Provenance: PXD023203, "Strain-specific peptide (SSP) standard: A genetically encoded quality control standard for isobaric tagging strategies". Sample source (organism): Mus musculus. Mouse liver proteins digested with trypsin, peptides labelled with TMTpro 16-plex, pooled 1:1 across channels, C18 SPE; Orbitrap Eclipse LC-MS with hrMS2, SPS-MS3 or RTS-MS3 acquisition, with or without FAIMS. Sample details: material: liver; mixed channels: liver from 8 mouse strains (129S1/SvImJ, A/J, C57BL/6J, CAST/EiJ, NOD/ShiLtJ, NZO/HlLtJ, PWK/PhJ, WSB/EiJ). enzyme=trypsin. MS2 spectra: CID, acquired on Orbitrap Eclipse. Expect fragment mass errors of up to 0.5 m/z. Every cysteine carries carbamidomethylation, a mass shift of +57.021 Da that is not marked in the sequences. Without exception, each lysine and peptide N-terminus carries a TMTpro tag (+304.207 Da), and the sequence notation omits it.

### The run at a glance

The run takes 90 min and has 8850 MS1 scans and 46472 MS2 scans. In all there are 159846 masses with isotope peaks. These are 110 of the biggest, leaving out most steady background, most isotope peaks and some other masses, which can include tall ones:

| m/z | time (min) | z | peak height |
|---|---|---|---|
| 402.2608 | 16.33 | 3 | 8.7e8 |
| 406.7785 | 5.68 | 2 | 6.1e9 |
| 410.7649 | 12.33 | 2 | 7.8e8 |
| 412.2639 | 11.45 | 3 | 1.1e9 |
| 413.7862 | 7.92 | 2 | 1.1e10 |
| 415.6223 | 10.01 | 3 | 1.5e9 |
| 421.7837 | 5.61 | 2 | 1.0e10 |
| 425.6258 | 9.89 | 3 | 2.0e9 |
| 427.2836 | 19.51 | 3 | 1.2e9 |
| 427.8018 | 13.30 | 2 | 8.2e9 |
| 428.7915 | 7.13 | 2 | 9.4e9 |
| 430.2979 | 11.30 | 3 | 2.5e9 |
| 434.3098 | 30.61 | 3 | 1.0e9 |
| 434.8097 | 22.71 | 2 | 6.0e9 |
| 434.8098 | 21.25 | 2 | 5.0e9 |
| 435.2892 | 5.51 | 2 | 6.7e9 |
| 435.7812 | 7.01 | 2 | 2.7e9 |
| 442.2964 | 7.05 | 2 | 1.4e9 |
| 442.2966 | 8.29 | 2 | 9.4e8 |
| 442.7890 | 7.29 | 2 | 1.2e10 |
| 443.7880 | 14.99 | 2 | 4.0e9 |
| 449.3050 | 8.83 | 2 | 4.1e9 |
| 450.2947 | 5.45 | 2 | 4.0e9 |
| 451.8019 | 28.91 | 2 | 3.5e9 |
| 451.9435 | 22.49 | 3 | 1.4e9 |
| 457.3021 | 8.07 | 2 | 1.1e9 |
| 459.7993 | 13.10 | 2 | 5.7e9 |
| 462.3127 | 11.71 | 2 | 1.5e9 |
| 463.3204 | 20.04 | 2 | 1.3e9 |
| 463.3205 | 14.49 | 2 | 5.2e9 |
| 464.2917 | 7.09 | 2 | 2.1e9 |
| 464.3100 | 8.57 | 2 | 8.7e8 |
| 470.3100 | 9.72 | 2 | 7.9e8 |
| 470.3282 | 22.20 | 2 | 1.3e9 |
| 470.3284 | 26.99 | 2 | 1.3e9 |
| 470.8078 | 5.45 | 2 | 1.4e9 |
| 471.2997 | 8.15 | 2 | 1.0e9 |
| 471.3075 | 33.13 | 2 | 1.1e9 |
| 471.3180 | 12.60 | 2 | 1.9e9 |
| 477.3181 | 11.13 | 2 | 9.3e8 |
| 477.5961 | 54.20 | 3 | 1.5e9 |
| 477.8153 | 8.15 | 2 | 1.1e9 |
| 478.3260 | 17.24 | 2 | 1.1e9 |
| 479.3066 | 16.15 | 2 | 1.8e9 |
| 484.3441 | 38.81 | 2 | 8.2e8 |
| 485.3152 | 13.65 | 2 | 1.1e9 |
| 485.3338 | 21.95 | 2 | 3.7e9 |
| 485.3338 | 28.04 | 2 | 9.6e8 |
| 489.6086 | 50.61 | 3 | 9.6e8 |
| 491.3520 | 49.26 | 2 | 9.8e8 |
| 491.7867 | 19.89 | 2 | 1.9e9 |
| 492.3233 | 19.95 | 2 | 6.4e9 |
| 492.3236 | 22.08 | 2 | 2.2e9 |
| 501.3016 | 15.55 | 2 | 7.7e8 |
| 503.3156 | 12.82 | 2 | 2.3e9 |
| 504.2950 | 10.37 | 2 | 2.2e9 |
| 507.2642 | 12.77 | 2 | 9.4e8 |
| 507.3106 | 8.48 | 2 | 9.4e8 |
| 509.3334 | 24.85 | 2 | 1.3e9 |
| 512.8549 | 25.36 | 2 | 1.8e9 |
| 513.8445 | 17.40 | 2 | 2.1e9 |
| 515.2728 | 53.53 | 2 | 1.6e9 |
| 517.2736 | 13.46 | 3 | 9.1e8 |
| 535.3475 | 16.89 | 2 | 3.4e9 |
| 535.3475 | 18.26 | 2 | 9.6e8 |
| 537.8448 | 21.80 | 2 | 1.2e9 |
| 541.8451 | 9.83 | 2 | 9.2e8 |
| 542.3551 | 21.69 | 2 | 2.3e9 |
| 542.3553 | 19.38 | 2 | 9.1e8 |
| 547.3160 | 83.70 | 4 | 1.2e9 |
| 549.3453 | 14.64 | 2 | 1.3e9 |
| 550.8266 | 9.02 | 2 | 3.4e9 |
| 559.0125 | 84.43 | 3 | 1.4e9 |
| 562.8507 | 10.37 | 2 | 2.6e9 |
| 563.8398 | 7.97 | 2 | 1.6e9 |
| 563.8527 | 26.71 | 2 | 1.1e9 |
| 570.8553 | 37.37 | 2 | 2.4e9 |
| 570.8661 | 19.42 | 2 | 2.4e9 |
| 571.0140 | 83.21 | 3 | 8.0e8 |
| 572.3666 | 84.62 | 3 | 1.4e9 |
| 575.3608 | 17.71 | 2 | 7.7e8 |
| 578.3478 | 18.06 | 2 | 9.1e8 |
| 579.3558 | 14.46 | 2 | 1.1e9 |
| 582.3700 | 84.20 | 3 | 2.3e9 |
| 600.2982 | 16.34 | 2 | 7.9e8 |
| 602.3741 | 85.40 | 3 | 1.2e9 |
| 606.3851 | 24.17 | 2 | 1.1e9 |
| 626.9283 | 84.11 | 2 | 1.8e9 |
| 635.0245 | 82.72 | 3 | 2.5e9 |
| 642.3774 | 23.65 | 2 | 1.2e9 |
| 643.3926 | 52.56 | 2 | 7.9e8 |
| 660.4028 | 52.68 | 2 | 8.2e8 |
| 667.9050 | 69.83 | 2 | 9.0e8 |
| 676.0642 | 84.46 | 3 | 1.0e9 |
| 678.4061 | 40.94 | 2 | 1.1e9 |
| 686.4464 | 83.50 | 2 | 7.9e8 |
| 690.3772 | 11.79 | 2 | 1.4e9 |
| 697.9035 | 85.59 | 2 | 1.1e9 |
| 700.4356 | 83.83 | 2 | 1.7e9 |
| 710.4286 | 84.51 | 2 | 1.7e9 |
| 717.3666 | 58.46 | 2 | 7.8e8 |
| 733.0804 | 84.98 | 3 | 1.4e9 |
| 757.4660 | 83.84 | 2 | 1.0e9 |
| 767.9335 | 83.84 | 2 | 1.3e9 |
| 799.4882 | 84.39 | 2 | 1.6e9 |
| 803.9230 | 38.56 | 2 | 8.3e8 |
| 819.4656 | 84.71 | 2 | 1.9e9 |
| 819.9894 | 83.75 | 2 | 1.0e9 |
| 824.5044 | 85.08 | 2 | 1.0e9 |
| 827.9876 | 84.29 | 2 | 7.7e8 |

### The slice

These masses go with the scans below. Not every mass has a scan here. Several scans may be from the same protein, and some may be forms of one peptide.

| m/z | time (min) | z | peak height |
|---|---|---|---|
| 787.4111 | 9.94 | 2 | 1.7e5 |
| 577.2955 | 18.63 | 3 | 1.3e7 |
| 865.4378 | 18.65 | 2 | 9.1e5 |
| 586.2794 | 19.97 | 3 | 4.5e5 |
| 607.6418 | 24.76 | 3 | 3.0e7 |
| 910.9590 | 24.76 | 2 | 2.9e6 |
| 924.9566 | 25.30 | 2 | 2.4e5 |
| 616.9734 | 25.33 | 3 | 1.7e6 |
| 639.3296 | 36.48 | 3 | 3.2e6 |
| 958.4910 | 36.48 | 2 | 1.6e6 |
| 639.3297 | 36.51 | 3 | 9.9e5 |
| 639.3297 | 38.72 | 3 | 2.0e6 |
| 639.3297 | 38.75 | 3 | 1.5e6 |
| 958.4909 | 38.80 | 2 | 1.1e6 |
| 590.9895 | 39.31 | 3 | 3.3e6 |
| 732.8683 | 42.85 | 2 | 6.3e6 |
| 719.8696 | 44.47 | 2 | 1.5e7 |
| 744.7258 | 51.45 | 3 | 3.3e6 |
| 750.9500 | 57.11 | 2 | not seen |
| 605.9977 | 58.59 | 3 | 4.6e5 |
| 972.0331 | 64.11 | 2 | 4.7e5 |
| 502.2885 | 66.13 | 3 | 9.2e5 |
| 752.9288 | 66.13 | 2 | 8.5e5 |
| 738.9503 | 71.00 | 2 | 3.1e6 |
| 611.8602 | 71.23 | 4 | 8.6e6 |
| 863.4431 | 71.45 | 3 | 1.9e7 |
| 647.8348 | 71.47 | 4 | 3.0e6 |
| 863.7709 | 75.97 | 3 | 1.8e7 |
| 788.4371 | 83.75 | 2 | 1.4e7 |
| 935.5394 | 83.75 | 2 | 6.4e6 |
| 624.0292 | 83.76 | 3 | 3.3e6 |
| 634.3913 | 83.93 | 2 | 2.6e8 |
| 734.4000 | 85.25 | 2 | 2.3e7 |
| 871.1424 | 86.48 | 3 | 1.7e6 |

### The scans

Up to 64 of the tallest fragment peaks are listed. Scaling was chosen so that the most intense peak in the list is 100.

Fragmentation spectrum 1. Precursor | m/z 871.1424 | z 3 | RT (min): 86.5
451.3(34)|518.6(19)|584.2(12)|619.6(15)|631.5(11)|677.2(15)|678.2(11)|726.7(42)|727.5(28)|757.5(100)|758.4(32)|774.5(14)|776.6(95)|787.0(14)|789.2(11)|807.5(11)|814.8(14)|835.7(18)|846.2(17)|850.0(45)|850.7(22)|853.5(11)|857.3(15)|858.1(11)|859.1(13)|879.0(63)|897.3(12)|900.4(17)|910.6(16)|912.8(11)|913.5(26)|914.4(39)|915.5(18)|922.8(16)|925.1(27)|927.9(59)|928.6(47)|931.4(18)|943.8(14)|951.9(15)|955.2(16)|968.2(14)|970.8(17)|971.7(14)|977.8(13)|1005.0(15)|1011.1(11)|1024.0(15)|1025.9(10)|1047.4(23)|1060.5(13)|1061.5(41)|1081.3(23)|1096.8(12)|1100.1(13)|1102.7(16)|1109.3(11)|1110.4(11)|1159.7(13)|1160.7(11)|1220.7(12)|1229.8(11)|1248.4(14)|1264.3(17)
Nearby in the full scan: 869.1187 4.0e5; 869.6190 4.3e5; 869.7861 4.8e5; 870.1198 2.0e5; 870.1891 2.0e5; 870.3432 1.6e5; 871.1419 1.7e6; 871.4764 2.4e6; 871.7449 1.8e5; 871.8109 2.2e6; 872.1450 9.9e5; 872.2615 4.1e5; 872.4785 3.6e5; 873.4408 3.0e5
Best hit: DLFQDLMADVVFGVPSVIVSR
Estimated probability: 90%
Peaks accounted for:
757.5  y7
913.5  y9
1060.5  y10
1159.7  y11
1096.8  y20^2
726.7  b10^2
776.6  b11^2
850.0  b12^2
879.0  b13^2
927.9  b14^2
1220.7  b8-H2O
758.4  y7 iso1
1160.7  y11 iso1

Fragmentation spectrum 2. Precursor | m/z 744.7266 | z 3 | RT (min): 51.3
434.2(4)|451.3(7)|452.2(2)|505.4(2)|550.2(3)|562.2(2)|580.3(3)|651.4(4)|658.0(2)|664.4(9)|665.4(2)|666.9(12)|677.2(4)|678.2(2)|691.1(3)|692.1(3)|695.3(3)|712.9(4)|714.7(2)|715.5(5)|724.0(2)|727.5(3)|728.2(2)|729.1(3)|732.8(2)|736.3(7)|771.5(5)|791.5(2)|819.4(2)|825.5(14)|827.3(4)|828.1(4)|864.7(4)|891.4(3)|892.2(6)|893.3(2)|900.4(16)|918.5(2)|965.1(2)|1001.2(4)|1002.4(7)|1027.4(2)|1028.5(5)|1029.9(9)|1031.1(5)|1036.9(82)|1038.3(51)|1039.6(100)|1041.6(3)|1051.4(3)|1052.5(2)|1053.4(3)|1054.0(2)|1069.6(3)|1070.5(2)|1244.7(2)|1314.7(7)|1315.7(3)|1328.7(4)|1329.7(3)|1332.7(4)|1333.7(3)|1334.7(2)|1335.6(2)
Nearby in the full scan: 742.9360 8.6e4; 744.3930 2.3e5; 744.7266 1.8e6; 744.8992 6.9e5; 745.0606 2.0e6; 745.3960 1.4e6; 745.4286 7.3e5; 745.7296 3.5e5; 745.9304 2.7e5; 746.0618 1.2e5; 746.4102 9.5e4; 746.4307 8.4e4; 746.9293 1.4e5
Best hit: EAGEQVASSPAEVAEK + a sodium ion in place of a proton (+21.982 Da) (site open)
Estimated probability: 40%
Peaks accounted for:
580.3  y2
651.4  y3
1069.6  y7
1314.7  y10
771.5  y12^2
434.2  b1
505.4  b2
819.4  b5
918.5  b6
900.4  b6-H2O or y15^2
1070.5  y7 iso1
1315.7  y10 iso1

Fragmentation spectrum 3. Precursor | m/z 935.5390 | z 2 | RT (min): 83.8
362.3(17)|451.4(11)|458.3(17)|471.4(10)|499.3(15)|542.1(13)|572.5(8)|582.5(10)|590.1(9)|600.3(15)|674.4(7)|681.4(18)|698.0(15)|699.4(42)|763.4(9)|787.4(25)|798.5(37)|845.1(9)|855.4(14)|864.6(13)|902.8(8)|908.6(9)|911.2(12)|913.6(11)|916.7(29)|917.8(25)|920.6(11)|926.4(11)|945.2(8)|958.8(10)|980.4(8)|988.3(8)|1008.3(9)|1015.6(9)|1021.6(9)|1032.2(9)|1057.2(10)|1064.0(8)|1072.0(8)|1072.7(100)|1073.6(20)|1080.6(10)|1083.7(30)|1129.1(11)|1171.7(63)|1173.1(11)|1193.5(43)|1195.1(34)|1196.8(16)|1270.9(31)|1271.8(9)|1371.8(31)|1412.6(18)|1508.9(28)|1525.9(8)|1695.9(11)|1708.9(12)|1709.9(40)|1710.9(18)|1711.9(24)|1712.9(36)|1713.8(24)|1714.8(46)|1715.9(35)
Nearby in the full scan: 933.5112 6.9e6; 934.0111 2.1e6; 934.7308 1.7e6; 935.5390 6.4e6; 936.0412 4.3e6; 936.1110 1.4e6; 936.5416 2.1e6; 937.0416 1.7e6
Best hit: GHTVVGVEISEIGIR
Estimated probability: 99%
Peaks accounted for:
458.3  y4
674.4  y6
787.4  y7
916.7  y8
1015.6  y9
1072.7  y10
1171.7  y11
1270.9  y12
1371.8  y13
1508.9  y14
362.3  b1
499.3  b2
600.3  b3
699.4  b4
798.5  b5
855.4  b6
1083.7  b8
1196.8  b9
1412.6  b11
1525.9  b12
1695.9  b14
582.5  b3-H2O
681.4  b4-H2O
471.4  a2
572.5  a3
926.4  prec-H2O^2
1073.6  y10 iso1
1271.8  y12 iso1

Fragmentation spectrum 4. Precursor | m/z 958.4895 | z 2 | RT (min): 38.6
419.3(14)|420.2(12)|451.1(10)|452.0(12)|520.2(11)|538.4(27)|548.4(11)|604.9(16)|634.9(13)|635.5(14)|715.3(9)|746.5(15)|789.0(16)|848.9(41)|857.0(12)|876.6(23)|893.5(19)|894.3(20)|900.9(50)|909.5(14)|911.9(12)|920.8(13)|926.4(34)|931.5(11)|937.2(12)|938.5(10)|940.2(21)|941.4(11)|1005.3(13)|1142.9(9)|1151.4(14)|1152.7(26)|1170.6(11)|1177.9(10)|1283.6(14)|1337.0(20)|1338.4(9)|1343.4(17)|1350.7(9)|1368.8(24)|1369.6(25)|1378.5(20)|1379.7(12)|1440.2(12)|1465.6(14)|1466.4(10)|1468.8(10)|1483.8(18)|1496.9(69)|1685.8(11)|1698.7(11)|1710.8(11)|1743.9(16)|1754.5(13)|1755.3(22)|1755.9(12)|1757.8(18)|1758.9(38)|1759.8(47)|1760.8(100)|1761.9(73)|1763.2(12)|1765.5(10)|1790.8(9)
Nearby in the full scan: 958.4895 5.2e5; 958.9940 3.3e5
Best hit: DGASEEET[Formyl]NLSK
Estimated probability: 90%
Peaks accounted for:
538.4  y2
1152.7  y7
1368.8  y9
1496.9  y11
548.4  b3
635.5  b4
893.5  b6
1151.4  b8
876.6  y5-H2O
746.5  b5-H2O
1350.7  a10 or y9-H2O
1369.6  y9 iso1

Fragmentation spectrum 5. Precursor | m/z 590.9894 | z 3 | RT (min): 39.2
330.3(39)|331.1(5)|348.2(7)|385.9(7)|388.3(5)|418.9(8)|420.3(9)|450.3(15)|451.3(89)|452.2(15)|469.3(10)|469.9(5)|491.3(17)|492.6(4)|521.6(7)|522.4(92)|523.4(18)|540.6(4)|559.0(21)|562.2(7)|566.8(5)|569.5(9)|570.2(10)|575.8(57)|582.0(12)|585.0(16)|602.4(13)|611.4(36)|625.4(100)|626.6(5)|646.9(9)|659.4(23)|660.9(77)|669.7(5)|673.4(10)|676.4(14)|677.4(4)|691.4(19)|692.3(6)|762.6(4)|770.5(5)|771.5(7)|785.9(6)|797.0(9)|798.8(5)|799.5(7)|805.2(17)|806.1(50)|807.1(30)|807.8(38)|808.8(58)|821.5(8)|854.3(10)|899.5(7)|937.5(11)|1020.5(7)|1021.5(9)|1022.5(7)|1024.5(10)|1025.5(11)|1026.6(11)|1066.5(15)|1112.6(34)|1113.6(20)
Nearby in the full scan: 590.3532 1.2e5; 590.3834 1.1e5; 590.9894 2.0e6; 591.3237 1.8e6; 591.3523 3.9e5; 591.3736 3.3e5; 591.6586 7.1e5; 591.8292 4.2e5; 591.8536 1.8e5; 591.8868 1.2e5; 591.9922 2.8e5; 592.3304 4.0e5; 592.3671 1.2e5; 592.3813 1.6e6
Best hit: DAVTYT[Formyl]EHAK
Estimated probability: 85%
Peaks accounted for:
451.3  y1
522.4  y2
659.4  y3
330.3  y3^2
676.4  y9^2
420.3  b1
491.3  b2
691.4  b4
1112.6  b7
625.4  b8^2
660.9  b9^2
770.5  y4-H2O
771.5  y4-NH3
899.5  y5-H2O
450.3  y5-H2O^2
673.4  b4-H2O
585.0  prec-H2O^3
452.2  y1 iso1
523.4  y2 iso1
692.3  b4 iso1
1113.6  b7 iso1

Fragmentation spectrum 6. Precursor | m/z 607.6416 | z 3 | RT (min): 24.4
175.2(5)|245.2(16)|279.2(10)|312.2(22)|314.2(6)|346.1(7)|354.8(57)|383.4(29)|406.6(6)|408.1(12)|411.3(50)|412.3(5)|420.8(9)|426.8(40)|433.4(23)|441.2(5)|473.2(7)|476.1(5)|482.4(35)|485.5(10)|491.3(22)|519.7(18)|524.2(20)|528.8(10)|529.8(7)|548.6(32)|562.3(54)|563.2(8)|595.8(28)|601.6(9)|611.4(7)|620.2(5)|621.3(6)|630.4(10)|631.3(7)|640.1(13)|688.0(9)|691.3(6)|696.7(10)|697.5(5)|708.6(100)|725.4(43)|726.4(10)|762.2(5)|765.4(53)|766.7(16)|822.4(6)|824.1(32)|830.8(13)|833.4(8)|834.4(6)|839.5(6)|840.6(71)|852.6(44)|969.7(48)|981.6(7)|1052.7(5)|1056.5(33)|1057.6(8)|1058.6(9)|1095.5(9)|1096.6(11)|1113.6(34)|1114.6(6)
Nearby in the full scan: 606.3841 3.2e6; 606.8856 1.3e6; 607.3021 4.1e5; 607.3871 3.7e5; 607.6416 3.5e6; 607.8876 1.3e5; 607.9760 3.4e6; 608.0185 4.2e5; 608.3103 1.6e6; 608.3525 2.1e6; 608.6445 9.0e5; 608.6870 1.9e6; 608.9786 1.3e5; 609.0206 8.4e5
Best hit: QEYDESGPSIVHR
Estimated probability: 99%
Peaks accounted for:
175.2  y1
312.2  y2
411.3  y3
524.2  y4
611.4  y5
708.6  y6
354.8  y6^2
765.4  y7
383.4  y7^2
852.6  y8
426.8  y8^2
981.6  y9
491.3  y9^2
1096.6  y10
630.4  y11^2
433.4  b1
562.3  b2
725.4  b3
840.6  b4
969.7  b5
485.5  b5^2
1056.5  b6
528.8  b6^2
1113.6  b7
824.1  b12^2
621.3  y11-H2O^2
822.4  b4-H2O
1095.5  b7-H2O
420.8  y11^3 or b4^2
548.6  b7-H2O^2 or y10^2
601.6  prec-H2O^3
412.3  y3 iso1
563.2  b2 iso1
726.4  b3 iso1
1057.6  b6 iso1
1114.6  b7 iso1

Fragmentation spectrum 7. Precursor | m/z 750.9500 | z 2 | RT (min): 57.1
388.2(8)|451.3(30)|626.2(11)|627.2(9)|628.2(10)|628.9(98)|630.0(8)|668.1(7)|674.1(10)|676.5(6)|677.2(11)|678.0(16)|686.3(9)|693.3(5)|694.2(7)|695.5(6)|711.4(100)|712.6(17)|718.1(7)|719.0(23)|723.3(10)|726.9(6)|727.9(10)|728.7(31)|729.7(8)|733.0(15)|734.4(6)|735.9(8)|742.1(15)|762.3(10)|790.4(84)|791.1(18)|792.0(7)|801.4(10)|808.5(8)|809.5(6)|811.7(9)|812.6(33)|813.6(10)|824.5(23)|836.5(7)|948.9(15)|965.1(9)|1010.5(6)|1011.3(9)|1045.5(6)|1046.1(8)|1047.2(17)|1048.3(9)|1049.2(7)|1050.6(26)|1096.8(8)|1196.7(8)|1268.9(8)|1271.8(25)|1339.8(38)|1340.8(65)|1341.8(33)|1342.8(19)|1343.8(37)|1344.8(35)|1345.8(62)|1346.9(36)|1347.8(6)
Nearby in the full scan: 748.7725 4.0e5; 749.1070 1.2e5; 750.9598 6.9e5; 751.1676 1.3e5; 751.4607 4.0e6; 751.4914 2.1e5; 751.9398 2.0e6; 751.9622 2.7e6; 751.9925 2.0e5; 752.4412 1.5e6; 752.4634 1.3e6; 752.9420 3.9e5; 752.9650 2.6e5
Best hit: none found

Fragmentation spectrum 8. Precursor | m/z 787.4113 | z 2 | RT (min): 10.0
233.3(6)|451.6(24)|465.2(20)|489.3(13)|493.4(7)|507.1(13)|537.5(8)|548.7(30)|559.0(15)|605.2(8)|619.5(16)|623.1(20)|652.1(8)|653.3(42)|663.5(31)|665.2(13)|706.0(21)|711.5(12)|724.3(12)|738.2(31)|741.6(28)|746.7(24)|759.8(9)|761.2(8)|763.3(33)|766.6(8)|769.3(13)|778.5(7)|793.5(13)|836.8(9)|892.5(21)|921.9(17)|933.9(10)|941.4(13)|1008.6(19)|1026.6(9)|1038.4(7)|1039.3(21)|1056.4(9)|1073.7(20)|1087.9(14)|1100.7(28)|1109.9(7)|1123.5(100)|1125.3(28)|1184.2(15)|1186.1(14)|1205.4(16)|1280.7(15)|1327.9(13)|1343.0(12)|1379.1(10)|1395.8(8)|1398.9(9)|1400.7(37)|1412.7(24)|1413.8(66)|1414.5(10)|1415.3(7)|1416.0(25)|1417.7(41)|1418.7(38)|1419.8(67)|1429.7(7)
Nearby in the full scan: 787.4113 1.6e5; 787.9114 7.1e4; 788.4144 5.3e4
Best hit: CAEQGASDK
Estimated probability: 99%
Peaks accounted for:
653.3  y3
724.3  y4
1038.4  y7
465.2  b1
665.2  b3
793.5  b4
1008.6  b7
1123.5  b8
892.5  y6-NH3
778.5  prec-H2O^2

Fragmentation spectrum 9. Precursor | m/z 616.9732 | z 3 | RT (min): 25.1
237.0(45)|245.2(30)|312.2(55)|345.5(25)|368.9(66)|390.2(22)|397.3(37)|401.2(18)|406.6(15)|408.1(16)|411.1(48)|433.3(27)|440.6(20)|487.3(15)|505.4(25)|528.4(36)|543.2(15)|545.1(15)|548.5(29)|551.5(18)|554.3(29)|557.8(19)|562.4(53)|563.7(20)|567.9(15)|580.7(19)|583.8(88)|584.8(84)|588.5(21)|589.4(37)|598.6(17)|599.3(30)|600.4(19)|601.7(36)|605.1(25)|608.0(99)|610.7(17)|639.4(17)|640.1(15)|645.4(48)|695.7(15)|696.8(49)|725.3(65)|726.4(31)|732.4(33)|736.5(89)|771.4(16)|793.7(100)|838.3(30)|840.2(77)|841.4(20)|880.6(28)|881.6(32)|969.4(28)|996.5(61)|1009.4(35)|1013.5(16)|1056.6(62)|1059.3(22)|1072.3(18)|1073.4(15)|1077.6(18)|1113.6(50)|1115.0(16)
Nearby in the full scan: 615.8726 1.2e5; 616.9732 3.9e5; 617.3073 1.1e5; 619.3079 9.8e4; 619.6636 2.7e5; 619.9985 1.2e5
Relative to scan 6, this peptide measures about 27.99 Da heavier. The peaks in common include scan 6's b2, b3, b4, b5, b6, b7, y2 and y3. Moved by the same mass, divided by the ion's charge: scan 6's b12^2 to 838.3, y5 to 639.4, y6 to 736.5, y6^2 to 368.9, y7 to 793.7.
Best hit: QEYDESGPS[Formyl]IVHR
Estimated probability: 85%
Peaks accounted for:
312.2  y2
411.1  y3
639.4  y5
736.5  y6
368.9  y6^2
793.7  y7
397.3  y7^2
880.6  y8
440.6  y8^2
1009.4  y9
505.4  y9^2
433.3  b1
562.4  b2
725.3  b3
840.2  b4
969.4  b5
1056.6  b6
1113.6  b7
838.3  b12^2
548.5  b7-H2O^2
726.4  b3 iso1
841.4  b4 iso1

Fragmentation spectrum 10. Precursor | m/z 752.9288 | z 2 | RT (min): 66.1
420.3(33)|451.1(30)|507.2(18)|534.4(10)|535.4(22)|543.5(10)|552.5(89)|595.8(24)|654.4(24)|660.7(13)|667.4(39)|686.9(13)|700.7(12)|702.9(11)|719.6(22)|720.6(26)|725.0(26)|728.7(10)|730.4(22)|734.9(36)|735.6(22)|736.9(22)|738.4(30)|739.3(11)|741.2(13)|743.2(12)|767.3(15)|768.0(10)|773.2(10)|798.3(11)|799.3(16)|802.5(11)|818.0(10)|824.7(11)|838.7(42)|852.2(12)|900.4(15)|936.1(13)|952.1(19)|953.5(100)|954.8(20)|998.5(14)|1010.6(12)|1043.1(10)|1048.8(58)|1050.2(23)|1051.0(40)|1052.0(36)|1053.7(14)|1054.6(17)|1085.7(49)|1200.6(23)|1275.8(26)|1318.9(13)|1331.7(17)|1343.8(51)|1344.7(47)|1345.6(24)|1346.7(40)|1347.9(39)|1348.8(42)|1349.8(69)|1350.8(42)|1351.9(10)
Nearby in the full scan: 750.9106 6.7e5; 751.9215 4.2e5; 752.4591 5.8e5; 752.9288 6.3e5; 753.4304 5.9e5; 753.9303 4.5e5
Best hit: DSFLADTK
Estimated probability: 99%
Peaks accounted for:
451.1  y1
552.5  y2
667.4  y3
738.4  y4
998.5  y6
1085.7  y7
543.5  y7^2
420.3  b1
507.2  b2
654.4  b3
767.3  b4
838.7  b5
953.5  b6
1054.6  b7
535.4  y2-NH3
534.4  y2-H2O or y7-H2O^2
739.3  y4 iso1

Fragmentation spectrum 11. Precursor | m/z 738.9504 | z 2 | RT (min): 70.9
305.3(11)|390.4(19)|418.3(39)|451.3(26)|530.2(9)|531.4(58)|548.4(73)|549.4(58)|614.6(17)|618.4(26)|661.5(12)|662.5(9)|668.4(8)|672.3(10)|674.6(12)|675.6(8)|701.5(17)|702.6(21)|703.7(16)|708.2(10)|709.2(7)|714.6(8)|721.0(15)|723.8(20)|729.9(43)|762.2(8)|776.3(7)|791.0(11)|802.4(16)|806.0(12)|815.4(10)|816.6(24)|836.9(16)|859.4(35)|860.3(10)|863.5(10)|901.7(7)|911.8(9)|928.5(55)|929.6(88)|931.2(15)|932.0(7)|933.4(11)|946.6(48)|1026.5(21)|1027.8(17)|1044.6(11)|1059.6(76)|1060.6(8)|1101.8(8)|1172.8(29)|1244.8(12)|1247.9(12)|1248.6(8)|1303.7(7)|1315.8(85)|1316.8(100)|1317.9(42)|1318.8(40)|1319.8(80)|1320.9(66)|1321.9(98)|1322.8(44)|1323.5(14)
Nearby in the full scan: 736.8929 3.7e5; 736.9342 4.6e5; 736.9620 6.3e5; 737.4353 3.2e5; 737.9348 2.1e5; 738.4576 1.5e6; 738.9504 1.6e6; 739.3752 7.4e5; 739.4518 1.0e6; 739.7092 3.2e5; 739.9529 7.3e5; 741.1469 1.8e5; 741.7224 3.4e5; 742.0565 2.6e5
Best hit: LLSGTSYK
Estimated probability: 99%
Peaks accounted for:
451.3  y1
701.5  y3
802.4  y4
859.4  y5
946.6  y6
1059.6  y7
530.2  y7^2
418.3  b1
531.4  b2
618.4  b3
776.3  b5
863.5  b6
1026.5  b7
390.4  a1
729.9  prec-H2O^2
860.3  y5 iso1
1060.6  y7 iso1

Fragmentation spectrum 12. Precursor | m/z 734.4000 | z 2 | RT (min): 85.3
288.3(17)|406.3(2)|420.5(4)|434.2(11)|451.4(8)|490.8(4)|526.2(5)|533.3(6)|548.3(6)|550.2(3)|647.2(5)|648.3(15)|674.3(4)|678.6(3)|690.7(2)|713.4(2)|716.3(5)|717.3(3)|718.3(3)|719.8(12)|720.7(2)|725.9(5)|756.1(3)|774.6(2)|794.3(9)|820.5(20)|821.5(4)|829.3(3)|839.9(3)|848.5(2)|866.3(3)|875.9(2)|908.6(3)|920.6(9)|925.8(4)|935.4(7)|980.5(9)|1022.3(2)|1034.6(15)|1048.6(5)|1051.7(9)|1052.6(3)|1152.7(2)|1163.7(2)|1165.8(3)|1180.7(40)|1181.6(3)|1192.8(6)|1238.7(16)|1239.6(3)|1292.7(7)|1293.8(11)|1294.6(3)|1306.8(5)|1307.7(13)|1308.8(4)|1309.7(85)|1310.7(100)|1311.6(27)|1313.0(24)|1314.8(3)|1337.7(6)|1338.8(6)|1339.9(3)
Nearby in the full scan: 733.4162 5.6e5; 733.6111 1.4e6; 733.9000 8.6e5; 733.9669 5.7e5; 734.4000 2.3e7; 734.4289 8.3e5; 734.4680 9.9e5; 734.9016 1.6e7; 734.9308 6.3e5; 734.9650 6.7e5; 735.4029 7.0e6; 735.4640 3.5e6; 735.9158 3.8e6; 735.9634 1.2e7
Best hit: DIDAFWLQR
Estimated probability: 90%
Peaks accounted for:
820.5  y6
935.4  y7
1048.6  y8
533.3  b2
648.3  b3
866.3  b5
1165.8  b7
1293.8  b8
848.5  b5-H2O
1034.6  b6-H2O
821.5  y6 iso1
1294.6  b8 iso1

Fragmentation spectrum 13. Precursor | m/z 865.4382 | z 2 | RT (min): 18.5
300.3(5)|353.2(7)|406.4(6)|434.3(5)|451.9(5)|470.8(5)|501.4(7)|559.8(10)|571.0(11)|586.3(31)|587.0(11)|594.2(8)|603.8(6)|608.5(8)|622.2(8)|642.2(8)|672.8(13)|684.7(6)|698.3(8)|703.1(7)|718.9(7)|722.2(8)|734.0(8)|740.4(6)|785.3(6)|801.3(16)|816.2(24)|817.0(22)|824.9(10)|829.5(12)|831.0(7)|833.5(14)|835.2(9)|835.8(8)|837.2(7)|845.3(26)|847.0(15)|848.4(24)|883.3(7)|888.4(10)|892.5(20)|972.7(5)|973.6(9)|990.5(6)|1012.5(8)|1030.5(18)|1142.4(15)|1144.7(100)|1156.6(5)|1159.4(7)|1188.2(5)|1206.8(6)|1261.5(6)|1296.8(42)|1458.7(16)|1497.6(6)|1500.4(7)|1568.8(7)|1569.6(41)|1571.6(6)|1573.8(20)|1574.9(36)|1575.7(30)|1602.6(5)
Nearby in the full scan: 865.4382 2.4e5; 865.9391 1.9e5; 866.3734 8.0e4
Best hit: EHEESLDVTNPR
Estimated probability: 99%
Peaks accounted for:
586.3  y5
1030.5  y9
1296.8  y11
434.3  b1
829.5  b4
1144.7  b7
1458.7  b10
406.4  a1
801.3  a4
888.4  a5

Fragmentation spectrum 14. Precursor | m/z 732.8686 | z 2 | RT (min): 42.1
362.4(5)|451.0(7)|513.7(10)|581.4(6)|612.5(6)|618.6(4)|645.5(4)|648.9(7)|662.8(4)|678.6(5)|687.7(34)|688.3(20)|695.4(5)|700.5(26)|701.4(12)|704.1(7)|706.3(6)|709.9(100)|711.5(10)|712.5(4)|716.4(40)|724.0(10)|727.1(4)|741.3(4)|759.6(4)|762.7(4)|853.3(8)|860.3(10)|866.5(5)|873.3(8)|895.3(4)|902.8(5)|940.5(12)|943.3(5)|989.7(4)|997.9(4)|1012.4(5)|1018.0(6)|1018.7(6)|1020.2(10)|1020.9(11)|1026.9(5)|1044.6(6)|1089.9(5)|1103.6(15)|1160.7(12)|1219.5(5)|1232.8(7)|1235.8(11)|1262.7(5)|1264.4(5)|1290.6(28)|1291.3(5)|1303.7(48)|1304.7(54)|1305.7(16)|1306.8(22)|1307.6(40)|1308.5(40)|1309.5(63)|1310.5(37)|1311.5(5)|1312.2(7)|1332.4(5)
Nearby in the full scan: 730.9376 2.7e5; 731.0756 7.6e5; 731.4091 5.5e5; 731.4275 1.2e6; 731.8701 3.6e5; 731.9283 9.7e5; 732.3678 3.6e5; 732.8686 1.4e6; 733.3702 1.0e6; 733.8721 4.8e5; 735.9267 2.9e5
Best hit: GYSFTT[Formyl]TAER
Estimated probability: 20%
Alternatives: GYSFTTT[Formyl]AER [15%]
The fragments leave the site open.
Peaks accounted for (first sequence):
706.3  y6
940.5  y8
1103.6  y9
362.4  b1
612.5  b3
759.6  b4
860.3  b5
1290.6  b9
688.3  y6-H2O
741.3  b4-H2O
1262.7  a9
724.0  prec-H2O^2

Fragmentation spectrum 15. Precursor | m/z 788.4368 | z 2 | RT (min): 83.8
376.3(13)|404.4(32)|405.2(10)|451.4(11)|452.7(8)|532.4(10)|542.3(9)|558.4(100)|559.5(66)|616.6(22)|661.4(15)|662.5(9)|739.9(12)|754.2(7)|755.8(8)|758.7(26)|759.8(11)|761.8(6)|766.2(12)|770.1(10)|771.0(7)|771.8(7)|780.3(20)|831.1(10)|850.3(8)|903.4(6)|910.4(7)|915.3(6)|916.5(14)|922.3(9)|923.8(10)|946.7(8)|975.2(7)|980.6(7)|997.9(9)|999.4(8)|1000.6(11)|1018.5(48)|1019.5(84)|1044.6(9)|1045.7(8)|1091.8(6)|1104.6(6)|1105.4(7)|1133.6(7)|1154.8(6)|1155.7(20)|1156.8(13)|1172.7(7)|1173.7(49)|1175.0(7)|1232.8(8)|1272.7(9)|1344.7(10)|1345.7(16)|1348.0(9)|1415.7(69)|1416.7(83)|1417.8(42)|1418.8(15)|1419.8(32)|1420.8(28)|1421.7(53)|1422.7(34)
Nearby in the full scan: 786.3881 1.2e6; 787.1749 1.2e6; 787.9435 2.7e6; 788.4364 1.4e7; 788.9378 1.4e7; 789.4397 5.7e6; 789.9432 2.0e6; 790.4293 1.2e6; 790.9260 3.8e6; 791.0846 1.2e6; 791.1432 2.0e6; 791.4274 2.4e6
Best hit: VQEEIDNVIGR
Estimated probability: 99%
Peaks accounted for:
558.4  y5
915.3  y8
1044.6  y9
1172.7  y10
404.4  b1
532.4  b2
661.4  b3
903.4  b5
1018.5  b6
1344.7  b9
1154.8  y10-H2O
1000.6  b6-H2O
376.3  a1
1104.6  a7
780.3  prec-NH3^2
662.5  b3 iso1
1045.7  y9 iso1

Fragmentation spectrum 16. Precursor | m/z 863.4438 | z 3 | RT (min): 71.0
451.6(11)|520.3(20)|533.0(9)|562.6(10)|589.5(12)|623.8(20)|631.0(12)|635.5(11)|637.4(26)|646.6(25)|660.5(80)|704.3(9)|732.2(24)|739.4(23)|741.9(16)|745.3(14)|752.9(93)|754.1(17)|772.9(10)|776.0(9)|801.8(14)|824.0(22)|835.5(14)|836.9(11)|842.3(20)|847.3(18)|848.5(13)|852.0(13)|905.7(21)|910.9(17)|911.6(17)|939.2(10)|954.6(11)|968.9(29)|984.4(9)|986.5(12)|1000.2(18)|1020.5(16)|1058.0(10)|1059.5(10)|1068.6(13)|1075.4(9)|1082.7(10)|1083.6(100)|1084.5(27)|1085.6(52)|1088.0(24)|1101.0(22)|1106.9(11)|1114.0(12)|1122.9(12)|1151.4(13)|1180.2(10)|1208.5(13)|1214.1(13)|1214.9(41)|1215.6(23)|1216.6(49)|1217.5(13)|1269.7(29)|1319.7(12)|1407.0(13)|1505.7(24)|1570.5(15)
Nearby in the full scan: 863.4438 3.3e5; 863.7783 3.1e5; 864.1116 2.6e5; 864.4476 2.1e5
Best hit: NGNPNGGGLPHWPEYDQK
Estimated probability: 90%
Peaks accounted for:
986.5  y5
1083.6  y6
1269.7  y7
635.5  y7^2
1000.2  y15^2
1319.7  b11
660.5  b11^2
1505.7  b12
939.2  b15-H2O^2
1085.6  b9 or y17^2
1084.5  y6 iso1

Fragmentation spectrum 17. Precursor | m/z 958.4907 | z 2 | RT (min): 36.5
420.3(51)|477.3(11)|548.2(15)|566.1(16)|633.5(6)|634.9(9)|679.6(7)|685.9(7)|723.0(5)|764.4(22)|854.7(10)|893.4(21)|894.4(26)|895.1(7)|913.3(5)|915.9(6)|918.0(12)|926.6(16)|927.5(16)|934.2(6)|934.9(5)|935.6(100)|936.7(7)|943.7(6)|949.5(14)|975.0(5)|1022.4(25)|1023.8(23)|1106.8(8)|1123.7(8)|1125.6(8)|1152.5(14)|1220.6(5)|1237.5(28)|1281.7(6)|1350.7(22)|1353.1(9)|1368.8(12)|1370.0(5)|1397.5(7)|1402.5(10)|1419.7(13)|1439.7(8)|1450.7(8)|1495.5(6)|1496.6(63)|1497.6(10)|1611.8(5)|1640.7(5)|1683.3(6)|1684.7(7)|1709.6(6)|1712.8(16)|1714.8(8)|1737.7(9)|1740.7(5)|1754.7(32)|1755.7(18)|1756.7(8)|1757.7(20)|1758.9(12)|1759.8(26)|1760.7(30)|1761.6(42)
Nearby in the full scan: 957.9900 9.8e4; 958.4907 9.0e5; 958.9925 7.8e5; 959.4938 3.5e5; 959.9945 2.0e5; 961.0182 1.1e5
The same precursor as scan 4, but 2 min earlier. A modification may sit on another residue here, which would move the fragments between the two sites. Recurring here: that scan's b3, b6, y7, y9 and y11.
Best hit: DGASEEETNLS[Formyl]K
Estimated probability: 90%
Peaks accounted for:
679.6  y3
894.4  y5
1152.5  y7
1281.7  y8
1368.8  y9
1439.7  y10
1496.6  y11
420.3  b1
477.3  b2
548.2  b3
764.4  b5
893.4  b6
1022.4  b7
1237.5  b9
1220.6  b9-NH3
1350.7  b10 or y9-H2O
949.5  prec-H2O^2
1497.6  y11 iso1

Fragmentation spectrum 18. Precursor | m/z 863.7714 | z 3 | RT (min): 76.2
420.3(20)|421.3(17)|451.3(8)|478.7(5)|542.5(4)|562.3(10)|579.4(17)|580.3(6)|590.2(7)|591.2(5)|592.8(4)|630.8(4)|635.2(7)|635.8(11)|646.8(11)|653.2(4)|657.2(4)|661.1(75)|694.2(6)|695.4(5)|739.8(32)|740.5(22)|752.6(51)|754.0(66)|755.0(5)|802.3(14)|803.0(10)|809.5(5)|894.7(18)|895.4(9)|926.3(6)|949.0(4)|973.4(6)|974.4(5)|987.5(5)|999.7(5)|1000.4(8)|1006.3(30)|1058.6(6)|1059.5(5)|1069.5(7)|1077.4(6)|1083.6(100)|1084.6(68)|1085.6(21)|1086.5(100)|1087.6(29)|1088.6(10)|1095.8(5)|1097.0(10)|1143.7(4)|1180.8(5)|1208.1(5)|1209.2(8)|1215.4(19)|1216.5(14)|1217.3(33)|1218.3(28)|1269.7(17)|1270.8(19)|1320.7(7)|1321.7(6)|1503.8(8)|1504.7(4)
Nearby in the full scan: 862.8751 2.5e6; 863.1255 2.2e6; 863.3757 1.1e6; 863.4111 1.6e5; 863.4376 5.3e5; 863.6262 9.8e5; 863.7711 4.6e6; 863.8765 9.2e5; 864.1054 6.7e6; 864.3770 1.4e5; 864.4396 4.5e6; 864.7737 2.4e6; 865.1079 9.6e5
Relative to scan 16, this peptide measures about 0.98 Da heavier. The peaks in common include that scan's y6, y7 and y15^2.
Best hit: N[Deamidated]GNPNGGGLPHWPEYDQK
Estimated probability: 85%
Alternatives: NGNPN[Deamidated]GGGLPHWPEYDQK [10%]
The fragments leave the site open.
Peaks accounted for (first sequence):
451.3  y1
579.4  y2
1083.6  y6
542.5  y6^2
1269.7  y7
1503.8  y9
752.6  y9^2
894.7  y13^2
1000.4  y15^2
420.3  b1
973.4  b8
1086.5  b9
1320.7  b11
661.1  b11^2
754.0  b12^2
1006.3  b16^2
802.3  b13^2 or b5
580.3  y2 iso1
974.4  b8 iso1
1084.6  y6 iso1
1087.6  b9 iso1
1321.7  b11 iso1
1504.7  y9 iso1

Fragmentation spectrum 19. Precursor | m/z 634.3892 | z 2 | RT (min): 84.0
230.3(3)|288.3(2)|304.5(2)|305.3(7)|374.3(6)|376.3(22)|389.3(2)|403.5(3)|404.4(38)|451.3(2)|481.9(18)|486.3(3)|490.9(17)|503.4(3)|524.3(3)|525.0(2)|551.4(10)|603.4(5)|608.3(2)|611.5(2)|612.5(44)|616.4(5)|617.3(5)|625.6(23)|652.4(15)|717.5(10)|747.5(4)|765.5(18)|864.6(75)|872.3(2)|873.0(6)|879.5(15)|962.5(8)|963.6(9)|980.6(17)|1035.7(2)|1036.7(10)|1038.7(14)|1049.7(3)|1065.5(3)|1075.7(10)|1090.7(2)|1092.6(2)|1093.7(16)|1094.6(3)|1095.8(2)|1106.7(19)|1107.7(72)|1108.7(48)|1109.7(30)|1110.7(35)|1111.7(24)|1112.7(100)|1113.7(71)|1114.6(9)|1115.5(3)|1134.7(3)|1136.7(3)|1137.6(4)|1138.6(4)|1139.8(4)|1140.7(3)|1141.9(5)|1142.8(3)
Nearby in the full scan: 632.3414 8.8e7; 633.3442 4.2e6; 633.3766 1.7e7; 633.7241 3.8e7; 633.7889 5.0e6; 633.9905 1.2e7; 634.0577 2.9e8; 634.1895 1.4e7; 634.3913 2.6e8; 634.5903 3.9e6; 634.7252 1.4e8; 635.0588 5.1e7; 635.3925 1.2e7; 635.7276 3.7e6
Best hit: VFTINTLR
Estimated probability: 99%
Peaks accounted for:
288.3  y2
389.3  y3
503.4  y4
616.4  y5
717.5  y6
864.6  y7
404.4  b1
551.4  b2
652.4  b3
765.5  b4
879.5  b5
980.6  b6
1093.7  b7
486.3  y4-NH3
747.5  b4-H2O
962.5  b6-H2O
963.6  b6-NH3
1075.7  b7-H2O
376.3  a1
625.6  prec-H2O^2
1094.6  b7 iso1

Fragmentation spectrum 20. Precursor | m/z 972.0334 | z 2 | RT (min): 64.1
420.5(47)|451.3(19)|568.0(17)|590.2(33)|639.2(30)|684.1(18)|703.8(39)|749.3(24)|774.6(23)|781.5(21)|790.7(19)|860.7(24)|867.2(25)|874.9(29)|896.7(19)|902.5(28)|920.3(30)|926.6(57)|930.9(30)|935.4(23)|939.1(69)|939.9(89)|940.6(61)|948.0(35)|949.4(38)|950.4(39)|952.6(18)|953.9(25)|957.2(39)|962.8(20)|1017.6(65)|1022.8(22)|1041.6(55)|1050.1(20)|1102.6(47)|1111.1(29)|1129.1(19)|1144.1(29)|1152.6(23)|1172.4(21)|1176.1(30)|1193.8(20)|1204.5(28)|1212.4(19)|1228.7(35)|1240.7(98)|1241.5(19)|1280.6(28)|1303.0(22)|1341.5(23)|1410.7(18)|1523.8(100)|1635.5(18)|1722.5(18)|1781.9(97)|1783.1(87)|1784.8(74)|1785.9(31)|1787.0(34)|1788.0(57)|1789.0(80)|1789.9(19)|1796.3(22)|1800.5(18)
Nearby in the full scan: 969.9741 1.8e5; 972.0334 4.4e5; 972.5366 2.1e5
Best hit: DLGLAQDSAT[Formyl]STK
Estimated probability: 45%
Alternatives: DLGLAQDS[Formyl]ATSTK [20%]; DLGLAQDSATS[Formyl]TK [10%]; DLGLAQDSATST[Formyl]K [10%]
The fragments leave the site open.
Peaks accounted for (first sequence):
451.3  y1
926.6  y6
1041.6  y7
1240.7  y9
1410.7  y11
1523.8  y12
420.5  b1
590.2  b3
774.6  b5
902.5  b6
1017.6  b7
1152.6  y8-NH3

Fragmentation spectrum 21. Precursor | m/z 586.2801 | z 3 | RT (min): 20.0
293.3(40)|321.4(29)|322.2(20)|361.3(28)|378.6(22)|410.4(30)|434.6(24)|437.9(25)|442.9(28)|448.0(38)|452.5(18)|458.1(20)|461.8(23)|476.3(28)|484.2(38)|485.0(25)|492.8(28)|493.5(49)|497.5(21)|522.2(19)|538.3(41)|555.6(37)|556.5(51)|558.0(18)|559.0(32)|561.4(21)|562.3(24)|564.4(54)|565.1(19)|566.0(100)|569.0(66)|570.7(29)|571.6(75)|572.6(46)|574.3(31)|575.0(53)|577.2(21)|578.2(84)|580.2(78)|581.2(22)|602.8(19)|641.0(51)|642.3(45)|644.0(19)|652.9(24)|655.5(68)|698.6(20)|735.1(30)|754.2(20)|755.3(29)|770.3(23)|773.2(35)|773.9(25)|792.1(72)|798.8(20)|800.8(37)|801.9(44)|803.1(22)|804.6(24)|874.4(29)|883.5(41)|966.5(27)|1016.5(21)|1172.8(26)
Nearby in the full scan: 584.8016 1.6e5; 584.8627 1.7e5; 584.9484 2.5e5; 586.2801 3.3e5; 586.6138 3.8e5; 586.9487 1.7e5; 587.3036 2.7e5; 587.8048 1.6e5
Best hit: FSTNETMGHSADR
Estimated probability: 99%
Peaks accounted for:
361.3  y3
448.0  y4
293.3  y5^2
321.4  y6^2
773.2  y7
874.4  y8
437.9  y8^2
559.0  y10^2
754.2  b4
883.5  b5
492.8  b6^2
558.0  b7^2
655.5  b9^2
792.1  b12^2
580.2  prec-H2O^3

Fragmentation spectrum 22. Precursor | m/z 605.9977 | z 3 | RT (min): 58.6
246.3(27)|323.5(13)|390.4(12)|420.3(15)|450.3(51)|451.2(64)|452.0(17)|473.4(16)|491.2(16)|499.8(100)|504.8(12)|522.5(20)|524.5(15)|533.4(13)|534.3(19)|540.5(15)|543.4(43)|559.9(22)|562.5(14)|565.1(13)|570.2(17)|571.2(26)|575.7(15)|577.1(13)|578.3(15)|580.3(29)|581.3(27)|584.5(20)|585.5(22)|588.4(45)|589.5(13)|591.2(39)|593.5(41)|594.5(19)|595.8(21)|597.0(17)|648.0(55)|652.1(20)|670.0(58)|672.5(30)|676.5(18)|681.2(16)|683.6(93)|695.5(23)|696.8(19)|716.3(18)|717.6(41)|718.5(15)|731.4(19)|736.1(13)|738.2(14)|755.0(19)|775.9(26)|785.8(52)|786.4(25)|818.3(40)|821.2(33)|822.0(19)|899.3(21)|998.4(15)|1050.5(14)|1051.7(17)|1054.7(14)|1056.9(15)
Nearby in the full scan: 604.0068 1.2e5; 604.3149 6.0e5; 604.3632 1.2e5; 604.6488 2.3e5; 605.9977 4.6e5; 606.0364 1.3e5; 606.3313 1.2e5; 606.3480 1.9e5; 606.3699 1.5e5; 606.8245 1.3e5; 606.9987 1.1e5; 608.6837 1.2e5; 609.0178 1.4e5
Best hit: ASPPLEVSEEQVAR
Estimated probability: 90%
Peaks accounted for:
731.4  y6
818.3  y7
580.3  y10^2
899.3  b6
998.4  b7
499.8  b7^2
543.4  b8^2
672.5  b10^2
785.8  b12^2
821.2  b13^2
450.3  b6^2 or y8-H2O^2

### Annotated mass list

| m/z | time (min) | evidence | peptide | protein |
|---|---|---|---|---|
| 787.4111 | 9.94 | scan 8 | CAEQGASDK | Efl1 |
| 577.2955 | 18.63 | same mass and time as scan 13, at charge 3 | EHEESLDVTNPR | Cyp2c40 |
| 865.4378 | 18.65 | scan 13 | EHEESLDVTNPR | Cyp2c40 |
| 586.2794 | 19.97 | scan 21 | FSTNETMGHSADR | Hadhb |
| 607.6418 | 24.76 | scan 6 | QEYDESGPSIVHR | Actg1 (or a close relative) |
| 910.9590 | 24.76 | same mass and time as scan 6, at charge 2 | QEYDESGPSIVHR | Actg1 (or a close relative) |
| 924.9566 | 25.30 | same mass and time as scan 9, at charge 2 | QEYDESGPS[Formyl]IVHR | Actg1 (or a close relative) |
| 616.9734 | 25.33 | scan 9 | QEYDESGPS[Formyl]IVHR | Actg1 (or a close relative) |
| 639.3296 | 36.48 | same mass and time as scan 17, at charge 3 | DGASEEETNLS[Formyl]K | Ces1d |
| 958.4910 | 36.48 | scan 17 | DGASEEETNLS[Formyl]K | Ces1d |
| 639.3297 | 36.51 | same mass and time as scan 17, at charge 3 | DGASEEETNLS[Formyl]K | Ces1d |
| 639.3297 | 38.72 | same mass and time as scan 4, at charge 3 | DGASEEET[Formyl]NLSK | Ces1d |
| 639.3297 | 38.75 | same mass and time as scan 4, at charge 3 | DGASEEET[Formyl]NLSK | Ces1d |
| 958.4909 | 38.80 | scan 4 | DGASEEET[Formyl]NLSK | Ces1d |
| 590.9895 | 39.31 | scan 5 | DAVTYT[Formyl]EHAK | H4c1 |
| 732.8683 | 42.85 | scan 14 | GYSFTT[Formyl]TAER (only a guess) | Actg1 (or a close relative), if the peptide is right |
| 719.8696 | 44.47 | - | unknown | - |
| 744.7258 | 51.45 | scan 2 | EAGEQVASSPAEVAEK + a sodium ion in place of a proton (+21.982 Da) (site open) (only a guess) | Hibadh, if the peptide is right |
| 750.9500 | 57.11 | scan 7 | unknown | - |
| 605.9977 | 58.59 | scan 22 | ASPPLEVSEEQVAR | Ubac2 |
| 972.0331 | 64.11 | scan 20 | DLGLAQDSAT[Formyl]STK (site uncertain) | Hibadh |
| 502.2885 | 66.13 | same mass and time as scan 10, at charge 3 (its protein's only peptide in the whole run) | DSFLADTK | Serpina6 (rests on one peptide) |
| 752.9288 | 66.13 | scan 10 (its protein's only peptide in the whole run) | DSFLADTK | Serpina6 (rests on one peptide) |
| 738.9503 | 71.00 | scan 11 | LLSGTSYK | Hadhb |
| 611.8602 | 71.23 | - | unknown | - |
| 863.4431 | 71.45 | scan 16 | NGNPNGGGLPHWPEYDQK | Ces1d |
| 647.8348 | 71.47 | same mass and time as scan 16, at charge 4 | NGNPNGGGLPHWPEYDQK | Ces1d |
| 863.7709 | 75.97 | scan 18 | N[Deamidated]GNPNGGGLPHWPEYDQK (site uncertain) | Ces1d |
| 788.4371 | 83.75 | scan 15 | VQEEIDNVIGR | Cyp2c40 |
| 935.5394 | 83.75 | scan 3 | GHTVVGVEISEIGIR | Tpmt |
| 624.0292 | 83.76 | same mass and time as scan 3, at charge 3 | GHTVVGVEISEIGIR | Tpmt |
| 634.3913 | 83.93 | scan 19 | VFTINTLR | a variant or close relative of Cyp2c40 |
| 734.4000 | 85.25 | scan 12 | DIDAFWLQR | Snrnp200 |
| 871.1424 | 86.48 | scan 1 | DLFQDLMADVVFGVPSVIVSR | Ces1d |

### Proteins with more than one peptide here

- Scans 1, 4, 16, 17 and 18: 3 peptides of Carboxylesterase 1D (Ces1d, Q8VCT4). These scans cover residues 413-433, 481-492 and 504-521 of its 565 residues.
- Scans 11 and 21: 2 peptides of Trifunctional enzyme subunit beta, mitochondrial (Hadhb, Q99JY0). These scans cover residues 66-73 and 218-230 of its 475 residues.
- Scans 13, 15 and 19: 3 peptides of Cytochrome P450 2C40 (Cyp2c40, P56657) or of its close relatives.